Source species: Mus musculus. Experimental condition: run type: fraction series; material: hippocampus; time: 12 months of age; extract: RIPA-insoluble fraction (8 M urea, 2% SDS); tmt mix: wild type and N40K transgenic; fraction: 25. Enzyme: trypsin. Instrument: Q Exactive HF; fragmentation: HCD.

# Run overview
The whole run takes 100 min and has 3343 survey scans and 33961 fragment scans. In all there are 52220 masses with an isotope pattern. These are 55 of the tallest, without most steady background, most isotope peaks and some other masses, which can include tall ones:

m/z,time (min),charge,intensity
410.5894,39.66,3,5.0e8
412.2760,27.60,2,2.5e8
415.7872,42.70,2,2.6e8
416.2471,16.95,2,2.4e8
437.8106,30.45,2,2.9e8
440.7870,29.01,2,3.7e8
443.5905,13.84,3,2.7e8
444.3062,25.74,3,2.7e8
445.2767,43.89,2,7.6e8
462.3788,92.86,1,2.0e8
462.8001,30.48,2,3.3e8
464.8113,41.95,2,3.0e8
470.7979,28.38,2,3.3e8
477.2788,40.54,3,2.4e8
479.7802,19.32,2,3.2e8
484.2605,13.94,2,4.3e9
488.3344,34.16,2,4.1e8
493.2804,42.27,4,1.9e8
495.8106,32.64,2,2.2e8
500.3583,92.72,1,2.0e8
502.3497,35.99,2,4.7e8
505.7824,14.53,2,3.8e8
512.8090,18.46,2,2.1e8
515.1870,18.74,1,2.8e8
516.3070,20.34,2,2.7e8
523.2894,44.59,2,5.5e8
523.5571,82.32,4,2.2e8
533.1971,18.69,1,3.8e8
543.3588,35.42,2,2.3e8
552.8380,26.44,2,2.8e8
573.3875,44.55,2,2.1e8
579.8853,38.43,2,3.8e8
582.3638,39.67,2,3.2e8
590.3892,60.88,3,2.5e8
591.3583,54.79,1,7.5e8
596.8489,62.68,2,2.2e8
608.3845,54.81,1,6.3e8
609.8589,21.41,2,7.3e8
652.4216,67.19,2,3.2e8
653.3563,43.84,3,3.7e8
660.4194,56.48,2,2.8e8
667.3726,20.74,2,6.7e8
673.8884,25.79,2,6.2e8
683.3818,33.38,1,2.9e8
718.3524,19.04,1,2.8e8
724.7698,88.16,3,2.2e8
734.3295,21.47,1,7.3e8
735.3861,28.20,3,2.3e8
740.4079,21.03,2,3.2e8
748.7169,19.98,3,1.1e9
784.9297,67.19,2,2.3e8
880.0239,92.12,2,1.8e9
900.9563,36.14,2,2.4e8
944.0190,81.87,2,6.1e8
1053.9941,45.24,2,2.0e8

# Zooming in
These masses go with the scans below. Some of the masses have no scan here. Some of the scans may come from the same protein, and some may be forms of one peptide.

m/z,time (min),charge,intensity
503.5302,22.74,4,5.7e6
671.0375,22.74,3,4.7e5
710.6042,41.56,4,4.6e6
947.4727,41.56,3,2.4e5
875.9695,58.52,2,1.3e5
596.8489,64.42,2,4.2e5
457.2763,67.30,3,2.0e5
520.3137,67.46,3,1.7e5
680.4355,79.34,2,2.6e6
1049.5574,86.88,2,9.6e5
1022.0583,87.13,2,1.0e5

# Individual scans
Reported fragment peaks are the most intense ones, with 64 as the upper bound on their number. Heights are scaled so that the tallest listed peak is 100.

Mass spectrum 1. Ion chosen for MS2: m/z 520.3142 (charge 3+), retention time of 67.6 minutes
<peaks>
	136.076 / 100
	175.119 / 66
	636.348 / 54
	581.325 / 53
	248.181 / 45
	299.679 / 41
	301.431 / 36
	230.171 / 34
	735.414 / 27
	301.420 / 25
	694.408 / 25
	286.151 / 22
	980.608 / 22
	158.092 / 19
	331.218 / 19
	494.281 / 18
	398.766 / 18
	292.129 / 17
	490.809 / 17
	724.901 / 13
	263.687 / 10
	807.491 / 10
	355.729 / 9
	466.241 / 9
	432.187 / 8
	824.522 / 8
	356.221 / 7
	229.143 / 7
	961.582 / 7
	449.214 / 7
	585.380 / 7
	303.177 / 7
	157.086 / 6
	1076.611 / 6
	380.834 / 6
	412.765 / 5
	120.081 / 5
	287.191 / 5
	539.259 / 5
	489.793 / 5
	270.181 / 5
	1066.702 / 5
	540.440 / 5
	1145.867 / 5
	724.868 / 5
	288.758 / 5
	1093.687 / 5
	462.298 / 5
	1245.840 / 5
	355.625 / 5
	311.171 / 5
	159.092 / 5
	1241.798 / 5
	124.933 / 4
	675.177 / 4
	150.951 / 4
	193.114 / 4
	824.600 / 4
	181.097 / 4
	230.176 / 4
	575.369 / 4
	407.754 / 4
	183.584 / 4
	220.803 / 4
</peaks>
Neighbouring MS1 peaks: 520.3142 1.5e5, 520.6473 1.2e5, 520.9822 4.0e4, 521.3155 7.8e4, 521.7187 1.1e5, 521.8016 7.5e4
Candidate sequences:
#1 (tmt)-PRDLLVGIYQR - confident, 99%
Fragment assignments:
imm(Y)	136.076
y1-NH3	158.092
y1	175.119
tag ion	230.171
int LVG	270.181
y2-NH3	286.151
int YQ	292.129
b3++	299.679
y2	303.177
b4++	356.221
b5++	412.765
y3-NH3	449.214
b6++	462.298
y3	466.241
b7++	490.809
b3-NH3	581.325
y5	636.348
b4-NH3	694.408
y6	735.414
b5-NH3	807.491
b5	824.522
y8	961.582
b7	980.608
y9	1076.611
b8	1093.687

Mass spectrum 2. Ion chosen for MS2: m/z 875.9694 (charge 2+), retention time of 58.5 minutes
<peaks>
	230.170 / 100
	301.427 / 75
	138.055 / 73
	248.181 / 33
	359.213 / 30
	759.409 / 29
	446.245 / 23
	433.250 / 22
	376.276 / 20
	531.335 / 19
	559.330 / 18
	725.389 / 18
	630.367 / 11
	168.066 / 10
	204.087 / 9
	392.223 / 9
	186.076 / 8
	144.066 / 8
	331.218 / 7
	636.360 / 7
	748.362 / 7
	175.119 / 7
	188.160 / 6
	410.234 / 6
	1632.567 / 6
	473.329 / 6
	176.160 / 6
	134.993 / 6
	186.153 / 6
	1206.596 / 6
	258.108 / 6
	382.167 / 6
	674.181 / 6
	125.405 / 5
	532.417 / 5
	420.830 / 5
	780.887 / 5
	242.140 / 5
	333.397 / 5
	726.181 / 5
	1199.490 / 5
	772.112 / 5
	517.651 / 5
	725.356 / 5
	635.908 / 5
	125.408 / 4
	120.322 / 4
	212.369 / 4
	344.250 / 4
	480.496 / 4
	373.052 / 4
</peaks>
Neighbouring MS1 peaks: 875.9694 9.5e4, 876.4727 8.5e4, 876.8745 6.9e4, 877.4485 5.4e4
Candidate sequences:
#1 (tmt)-ESIAEVQEMEK(tmt) - confident, 99%
Fragment assignments:
tag ion	230.170
a1	331.218
b1	359.213
y1	376.276
b2	446.245
a3	531.335
b3	559.330
b4	630.367
y3	636.360
b5	759.409

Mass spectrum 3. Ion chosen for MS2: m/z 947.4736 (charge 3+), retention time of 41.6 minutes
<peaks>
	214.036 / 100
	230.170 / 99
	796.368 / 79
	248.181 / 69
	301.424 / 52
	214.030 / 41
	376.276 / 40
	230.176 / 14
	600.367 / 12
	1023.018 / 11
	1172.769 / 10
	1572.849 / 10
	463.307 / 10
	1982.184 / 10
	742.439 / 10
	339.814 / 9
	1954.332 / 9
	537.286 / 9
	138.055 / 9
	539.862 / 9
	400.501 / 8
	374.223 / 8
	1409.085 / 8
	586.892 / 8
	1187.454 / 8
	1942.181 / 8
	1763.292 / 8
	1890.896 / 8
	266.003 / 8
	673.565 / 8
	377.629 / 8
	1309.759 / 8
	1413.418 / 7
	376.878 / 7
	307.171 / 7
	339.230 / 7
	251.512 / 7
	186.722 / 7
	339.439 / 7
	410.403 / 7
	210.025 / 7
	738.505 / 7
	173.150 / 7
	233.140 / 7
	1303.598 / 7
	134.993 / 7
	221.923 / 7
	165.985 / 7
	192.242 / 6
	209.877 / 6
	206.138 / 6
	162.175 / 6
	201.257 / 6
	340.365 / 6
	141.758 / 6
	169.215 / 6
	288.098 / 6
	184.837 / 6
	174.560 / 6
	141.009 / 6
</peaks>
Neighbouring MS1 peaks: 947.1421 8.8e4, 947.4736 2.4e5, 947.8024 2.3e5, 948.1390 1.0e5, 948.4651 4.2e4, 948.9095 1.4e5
Candidate sequences:
#1 (tmt)-GSYGSDPEEEEYRQQLAAHSK(tmt) as its M+1 isotope - fairly confident, 85%
Fragment assignments:
tag ion	230.170
b2	374.223
y1	376.276
y2	463.307
b3	537.286
y3	600.367
y5	742.439
b6	796.368

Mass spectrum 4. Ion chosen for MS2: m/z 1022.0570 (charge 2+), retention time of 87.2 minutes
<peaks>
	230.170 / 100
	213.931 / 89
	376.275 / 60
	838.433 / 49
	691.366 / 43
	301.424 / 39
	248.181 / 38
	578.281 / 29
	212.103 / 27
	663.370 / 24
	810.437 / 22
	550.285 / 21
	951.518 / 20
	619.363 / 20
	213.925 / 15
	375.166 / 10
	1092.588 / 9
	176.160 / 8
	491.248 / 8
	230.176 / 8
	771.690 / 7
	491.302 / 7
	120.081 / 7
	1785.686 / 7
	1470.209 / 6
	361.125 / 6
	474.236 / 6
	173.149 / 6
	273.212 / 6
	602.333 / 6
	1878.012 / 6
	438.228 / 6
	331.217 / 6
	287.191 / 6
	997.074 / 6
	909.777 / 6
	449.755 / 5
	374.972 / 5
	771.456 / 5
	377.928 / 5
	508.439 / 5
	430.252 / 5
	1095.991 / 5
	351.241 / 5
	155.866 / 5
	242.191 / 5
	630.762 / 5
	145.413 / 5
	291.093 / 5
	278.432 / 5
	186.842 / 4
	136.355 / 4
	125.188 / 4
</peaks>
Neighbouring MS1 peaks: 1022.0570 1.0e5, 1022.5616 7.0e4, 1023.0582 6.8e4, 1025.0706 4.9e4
Candidate sequences:
#1 (tmt)-TC(cam)SLFLPNYVQDK(tmt) - confident, 99%
Fragment assignments:
imm(F)	120.081
tag ion	230.170
b1	331.217
int PNY	375.166
y1	376.275
int PNYV	474.236
b2	491.248
y2	491.302
a3	550.285
b3	578.281
y3-NH3	602.333
y3	619.363
a4	663.370
b4	691.366
a5	810.437
b5	838.433
b6	951.518
y7	1092.588

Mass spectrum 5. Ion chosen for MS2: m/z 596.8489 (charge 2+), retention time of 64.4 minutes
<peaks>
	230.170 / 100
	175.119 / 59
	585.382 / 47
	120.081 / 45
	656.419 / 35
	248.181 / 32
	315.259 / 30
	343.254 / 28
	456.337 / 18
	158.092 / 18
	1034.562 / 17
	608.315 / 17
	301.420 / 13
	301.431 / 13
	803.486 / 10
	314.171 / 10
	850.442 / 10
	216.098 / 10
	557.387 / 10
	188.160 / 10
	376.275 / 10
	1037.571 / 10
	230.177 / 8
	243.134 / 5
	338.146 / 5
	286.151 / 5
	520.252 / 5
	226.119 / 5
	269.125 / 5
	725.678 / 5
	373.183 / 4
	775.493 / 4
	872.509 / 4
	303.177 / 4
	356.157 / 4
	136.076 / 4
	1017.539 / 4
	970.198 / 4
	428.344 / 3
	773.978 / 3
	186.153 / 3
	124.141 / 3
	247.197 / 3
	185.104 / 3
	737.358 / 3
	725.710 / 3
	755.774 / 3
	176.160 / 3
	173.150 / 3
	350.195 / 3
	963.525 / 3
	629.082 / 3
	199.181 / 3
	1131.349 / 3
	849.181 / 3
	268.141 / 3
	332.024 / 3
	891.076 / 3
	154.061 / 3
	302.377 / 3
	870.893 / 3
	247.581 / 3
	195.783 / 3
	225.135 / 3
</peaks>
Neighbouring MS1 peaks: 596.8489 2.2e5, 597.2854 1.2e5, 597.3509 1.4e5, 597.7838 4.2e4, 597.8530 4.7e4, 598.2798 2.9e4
Candidate sequences:
#1 (tmt)-LIEAFSQR - confident, 99%
Fragment assignments:
imm(F)	120.081
y1-NH3	158.092
y1	175.119
int SQ	216.098
tag ion	230.170
int IE	243.134
y2-NH3	286.151
y2	303.177
int IEA	314.171
a1	315.259
b1	343.254
y3-NH3	373.183
a2	428.344
b2	456.337
y4-NH3	520.252
a3	557.387
b3	585.382
y5	608.315
b4	656.419
y6	737.358
a5	775.493
b5	803.486
y7	850.442
b6-H2O	872.509

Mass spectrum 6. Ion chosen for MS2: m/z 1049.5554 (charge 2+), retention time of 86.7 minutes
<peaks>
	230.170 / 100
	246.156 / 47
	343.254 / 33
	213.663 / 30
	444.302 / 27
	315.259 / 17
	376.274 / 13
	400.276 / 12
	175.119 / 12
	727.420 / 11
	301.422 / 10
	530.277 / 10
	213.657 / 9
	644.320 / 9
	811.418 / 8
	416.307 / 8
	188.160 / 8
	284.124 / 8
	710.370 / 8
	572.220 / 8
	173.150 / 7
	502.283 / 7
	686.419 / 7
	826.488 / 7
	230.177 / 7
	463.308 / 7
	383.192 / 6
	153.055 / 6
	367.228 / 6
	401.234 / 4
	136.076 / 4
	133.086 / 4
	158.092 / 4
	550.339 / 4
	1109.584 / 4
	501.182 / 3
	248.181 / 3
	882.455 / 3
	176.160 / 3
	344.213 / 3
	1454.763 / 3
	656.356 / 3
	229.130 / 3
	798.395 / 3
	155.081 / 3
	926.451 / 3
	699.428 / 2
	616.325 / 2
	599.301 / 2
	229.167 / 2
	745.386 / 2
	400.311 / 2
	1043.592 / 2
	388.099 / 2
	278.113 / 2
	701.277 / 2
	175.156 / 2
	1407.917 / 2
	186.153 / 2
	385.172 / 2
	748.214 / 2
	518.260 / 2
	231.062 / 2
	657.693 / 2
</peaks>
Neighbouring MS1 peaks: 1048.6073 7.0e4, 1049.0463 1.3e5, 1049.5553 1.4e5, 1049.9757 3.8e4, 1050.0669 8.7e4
Candidate sequences:
#1 (tmt)-NGENPGQEGLADLVLDAR as its M+1 isotope - fairly confident, 90%
Fragment assignments:
y1-NH3	158.092
y1	175.119
y2-NH3	229.130
tag ion	230.170
y2	246.156
b1	344.213
b2	401.234
a3	502.283
b3	530.277
a4	616.325
b4	644.320
y6	686.419
b6	798.395
b7	926.451

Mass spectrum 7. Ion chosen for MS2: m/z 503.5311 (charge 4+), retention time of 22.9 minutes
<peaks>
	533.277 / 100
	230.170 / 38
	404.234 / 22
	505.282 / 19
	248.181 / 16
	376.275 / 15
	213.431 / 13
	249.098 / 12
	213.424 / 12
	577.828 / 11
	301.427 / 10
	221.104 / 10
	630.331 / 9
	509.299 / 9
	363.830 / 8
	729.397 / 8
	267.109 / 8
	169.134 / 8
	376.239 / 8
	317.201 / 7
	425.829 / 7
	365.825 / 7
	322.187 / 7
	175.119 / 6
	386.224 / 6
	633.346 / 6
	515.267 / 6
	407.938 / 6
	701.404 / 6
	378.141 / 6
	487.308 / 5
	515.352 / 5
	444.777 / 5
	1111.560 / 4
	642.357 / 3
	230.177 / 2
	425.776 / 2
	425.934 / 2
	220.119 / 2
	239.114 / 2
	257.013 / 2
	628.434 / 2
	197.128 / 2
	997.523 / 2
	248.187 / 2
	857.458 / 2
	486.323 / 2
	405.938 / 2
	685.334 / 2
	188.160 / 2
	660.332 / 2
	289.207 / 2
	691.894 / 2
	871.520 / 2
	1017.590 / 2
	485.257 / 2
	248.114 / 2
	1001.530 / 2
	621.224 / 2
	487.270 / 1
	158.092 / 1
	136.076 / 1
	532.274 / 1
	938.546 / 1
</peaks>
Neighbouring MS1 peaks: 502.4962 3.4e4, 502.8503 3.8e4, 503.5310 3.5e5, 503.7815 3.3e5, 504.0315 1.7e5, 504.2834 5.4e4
Candidate sequences:
#1 (tmt)-SSEPVQHEENIRK(tmt) - confident, 99%
Fragment assignments:
int PV-CO	169.134
int PV	197.128
tag ion	230.170
int HE-CO	239.114
int HE-H2O	249.098
int HE	267.109
a1	289.207
b1	317.201
a2	376.239
y1	376.275
b2-H2O	386.224
b2	404.234
y5++	444.777
a3	505.282
y6++	509.299
b3-H2O	515.267
y2-NH3	515.352
b3	533.277
y7++	577.828
y3-NH3	628.434
b4	630.331
y8-NH3++	633.346
a5	701.404
b5	729.397
b6	857.458
y5-NH3	871.520
y6	1017.590

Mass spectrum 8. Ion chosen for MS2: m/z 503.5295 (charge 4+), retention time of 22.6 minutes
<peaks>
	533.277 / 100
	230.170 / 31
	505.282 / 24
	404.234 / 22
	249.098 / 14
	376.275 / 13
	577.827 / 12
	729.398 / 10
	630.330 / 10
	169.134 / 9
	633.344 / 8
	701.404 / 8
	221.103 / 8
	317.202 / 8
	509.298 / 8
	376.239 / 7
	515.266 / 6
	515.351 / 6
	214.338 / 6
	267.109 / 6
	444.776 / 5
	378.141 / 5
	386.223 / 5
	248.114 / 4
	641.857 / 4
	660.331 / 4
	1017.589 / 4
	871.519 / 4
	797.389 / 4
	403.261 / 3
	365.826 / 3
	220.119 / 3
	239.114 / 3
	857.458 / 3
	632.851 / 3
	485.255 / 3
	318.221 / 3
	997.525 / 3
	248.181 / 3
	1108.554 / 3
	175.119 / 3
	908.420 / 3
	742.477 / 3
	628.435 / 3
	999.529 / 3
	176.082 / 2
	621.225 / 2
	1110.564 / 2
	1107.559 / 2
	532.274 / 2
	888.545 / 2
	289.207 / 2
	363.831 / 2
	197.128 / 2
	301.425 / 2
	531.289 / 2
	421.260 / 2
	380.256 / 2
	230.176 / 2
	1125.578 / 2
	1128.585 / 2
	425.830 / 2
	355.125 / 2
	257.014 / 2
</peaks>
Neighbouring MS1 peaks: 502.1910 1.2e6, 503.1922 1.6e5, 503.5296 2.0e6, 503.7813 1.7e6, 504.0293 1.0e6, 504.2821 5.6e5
Same precursor as scan 7 and at about the same time. Recurring here: scan 7's b4, b5, b6, y1, y5++, y6, y6++ and y7++.
Candidate sequences:
#1 (tmt)-SSEPVQHEENIRK(tmt) - confident, 99%
Fragment assignments:
int PV-CO	169.134
int PV	197.128
tag ion	230.170
int HE-CO	239.114
int HE-H2O	249.098
int HE	267.109
a1	289.207
b1	317.202
a2	376.239
y1	376.275
y4++	380.256
b2-H2O	386.223
b2	404.234
y5++	444.776
a3	505.282
y6++	509.298
b3-H2O	515.266
y2-NH3	515.351
b3	533.277
y7++	577.827
y3-NH3	628.435
b4	630.330
y8-H2O++	632.851
y8-NH3++	633.344
y8++	641.857
a5	701.404
b5	729.398
y4-NH3	742.477
b6	857.458
y5-NH3	871.519
y5	888.545
y6	1017.589

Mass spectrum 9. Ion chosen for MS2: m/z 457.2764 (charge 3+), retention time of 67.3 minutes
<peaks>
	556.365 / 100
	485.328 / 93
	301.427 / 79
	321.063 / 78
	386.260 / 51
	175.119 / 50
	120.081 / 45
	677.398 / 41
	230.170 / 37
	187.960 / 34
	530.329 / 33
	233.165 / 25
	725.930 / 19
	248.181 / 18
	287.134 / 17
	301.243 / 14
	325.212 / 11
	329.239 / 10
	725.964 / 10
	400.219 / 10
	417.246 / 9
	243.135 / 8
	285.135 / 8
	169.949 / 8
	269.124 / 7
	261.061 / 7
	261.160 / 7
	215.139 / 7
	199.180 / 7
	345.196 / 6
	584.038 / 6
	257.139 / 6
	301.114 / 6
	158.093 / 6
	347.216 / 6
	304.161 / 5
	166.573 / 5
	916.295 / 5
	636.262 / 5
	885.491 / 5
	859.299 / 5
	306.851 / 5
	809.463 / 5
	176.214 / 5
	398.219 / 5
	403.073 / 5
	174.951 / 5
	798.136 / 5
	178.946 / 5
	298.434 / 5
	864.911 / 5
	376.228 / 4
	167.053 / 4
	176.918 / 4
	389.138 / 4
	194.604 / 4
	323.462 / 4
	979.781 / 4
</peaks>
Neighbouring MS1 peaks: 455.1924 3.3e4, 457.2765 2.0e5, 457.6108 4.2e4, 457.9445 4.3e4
Candidate sequences:
#1 (tmt)-VGVAHFILER - confident, 99%
Fragment assignments:
imm(F)	120.081
y1-NH3	158.093
y1	175.119
int LE-CO	215.139
tag ion	230.170
int FI-CO	233.165
int LE	243.135
int HF-CO	257.139
int FI	261.160
int HF	285.135
y2-NH3	287.134
a1	301.243
y2	304.161
b1	329.239
b5++	347.216
b2	386.260
int HFI	398.219
y3-NH3	400.219
y3	417.246
b3	485.328
y4	530.329
b4	556.365
y5	677.398
y7	885.491

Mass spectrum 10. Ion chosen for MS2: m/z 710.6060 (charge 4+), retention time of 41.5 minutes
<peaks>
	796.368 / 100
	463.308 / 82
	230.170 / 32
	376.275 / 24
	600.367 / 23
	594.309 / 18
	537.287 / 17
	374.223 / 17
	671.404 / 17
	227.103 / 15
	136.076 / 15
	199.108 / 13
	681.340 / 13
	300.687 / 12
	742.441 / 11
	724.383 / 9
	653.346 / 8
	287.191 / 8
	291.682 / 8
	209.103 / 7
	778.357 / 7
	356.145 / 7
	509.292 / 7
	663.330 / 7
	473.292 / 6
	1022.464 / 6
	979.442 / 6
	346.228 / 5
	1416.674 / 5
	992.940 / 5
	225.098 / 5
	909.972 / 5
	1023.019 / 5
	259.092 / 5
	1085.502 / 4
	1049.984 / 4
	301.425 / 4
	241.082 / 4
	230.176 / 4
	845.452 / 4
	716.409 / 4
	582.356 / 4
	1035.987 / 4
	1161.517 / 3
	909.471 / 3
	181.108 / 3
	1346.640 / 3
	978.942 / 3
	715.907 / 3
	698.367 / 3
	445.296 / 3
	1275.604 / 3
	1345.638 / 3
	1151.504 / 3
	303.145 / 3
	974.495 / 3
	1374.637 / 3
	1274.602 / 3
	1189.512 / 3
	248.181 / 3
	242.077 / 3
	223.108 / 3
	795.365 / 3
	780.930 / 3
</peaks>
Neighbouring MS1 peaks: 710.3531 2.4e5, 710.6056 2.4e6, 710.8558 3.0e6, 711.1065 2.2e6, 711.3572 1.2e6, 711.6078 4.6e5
Candidate sequences:
#1 (tmt)-GSYGSDPEEEEYRQQLAAHSK(tmt) - confident, 99%
Fragment assignments:
imm(Y)	136.076
int AH-CO	181.108
int PE-CO	199.108
int AH	209.103
int HS	225.098
int PE	227.103
tag ion	230.170
int EE-H2O	241.082
int EE	259.092
b1	287.191
y3-H2O++	291.682
y3++	300.687
a2	346.228
int PEE	356.145
b2	374.223
y1	376.275
y2-H2O	445.296
y2	463.308
a3	509.292
b3	537.287
y3-H2O	582.356
b4	594.309
y3	600.367
a5	653.346
b5-H2O	663.330
y4	671.404
b5	681.340
y10++	715.907
y10++ iso1	716.409
y5	742.441
b6-H2O	778.357
b6	796.368
y13++	909.471
y13++ iso1	909.972
b15++	992.940
b8	1022.464
b9	1151.504

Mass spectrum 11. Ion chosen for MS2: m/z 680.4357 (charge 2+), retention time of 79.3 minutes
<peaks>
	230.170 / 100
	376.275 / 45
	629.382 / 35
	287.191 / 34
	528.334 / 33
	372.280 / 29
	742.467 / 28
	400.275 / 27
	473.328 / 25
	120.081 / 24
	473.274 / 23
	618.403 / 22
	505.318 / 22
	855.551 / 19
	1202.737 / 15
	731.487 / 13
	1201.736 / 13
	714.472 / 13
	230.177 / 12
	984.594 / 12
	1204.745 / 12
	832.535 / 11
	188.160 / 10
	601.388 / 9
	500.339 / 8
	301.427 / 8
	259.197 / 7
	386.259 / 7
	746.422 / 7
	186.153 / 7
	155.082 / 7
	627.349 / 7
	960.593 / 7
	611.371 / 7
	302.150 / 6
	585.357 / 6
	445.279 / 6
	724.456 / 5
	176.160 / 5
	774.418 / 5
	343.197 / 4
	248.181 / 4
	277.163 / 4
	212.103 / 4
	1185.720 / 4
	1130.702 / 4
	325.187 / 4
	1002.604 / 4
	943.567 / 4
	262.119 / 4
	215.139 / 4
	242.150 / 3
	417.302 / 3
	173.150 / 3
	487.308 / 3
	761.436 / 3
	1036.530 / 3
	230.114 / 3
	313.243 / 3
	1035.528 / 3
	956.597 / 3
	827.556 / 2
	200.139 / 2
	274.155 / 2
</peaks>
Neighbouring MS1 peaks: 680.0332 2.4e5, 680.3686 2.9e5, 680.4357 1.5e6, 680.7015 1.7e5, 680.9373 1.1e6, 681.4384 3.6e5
Candidate sequences:
#1 (tmt)-GIQTLLEK(tmt) - confident, 99%
Fragment assignments:
int QT-H2O	212.103
int TL	215.139
int QT	230.114
tag ion	230.170
int IQ	242.150
a1	259.197
b1	287.191
int IQT-H2O	325.187
int IQT	343.197
a2	372.280
y1	376.275
b2	400.275
y2-H2O	487.308
a3	500.339
y2	505.318
b3	528.334
a4	601.388
b4-H2O	611.371
y3	618.403
b4	629.382
a5	714.472
b5-H2O	724.456
y4	731.487
b5	742.467
a6	827.556
y5	832.535
b6	855.551
y6-NH3	943.567
a7	956.597
y6	960.593
b7	984.594

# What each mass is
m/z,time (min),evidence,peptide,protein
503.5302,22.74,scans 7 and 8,(tmt)-SSEPVQHEENIRK(tmt),Tjp2
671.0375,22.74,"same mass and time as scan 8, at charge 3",(tmt)-SSEPVQHEENIRK(tmt),Tjp2
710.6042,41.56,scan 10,(tmt)-GSYGSDPEEEEYRQQLAAHSK(tmt),Tjp2
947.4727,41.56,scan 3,(tmt)-GSYGSDPEEEEYRQQLAAHSK(tmt) as its M+1 isotope,Tjp2
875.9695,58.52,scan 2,(tmt)-ESIAEVQEMEK(tmt),Iqsec2
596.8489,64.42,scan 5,(tmt)-LIEAFSQR,Iqsec2 (or a close relative)
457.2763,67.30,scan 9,(tmt)-VGVAHFILER,Iqsec2
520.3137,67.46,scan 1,(tmt)-PRDLLVGIYQR,Iqsec2
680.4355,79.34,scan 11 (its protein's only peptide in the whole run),(tmt)-GIQTLLEK(tmt),Pum3 (rests on one peptide)
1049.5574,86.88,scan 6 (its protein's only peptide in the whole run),(tmt)-NGENPGQEGLADLVLDAR as its M+1 isotope,Kndc1 (rests on one peptide)
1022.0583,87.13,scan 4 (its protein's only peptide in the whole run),(tmt)-TC(cam)SLFLPNYVQDK(tmt),Kndc1 (rests on one peptide)

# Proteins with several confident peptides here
- Scans 1, 2, 5 and 9: 4 peptides of IQ motif and SEC7 domain-containing protein 2 (Iqsec2, Q5DU25). These scans cover residues 776-785, 846-853, 915-925 and 1068-1078 of its 1478 residues. 1 of the peptides could also come from a close relative.
- Scans 3, 7, 8 and 10: 2 peptides of Tight junction protein 2 (Tjp2, Q9Z0U1). These scans cover residues 934-946 and 1132-1152 of its 1167 residues.
- Scans 4 and 6: 2 peptides of Kinase non-catalytic C-lobe domain-containing protein 1 (Kndc1, Q0KK55). These scans cover residues 278-295 and 1513-1525 of its 1742 residues.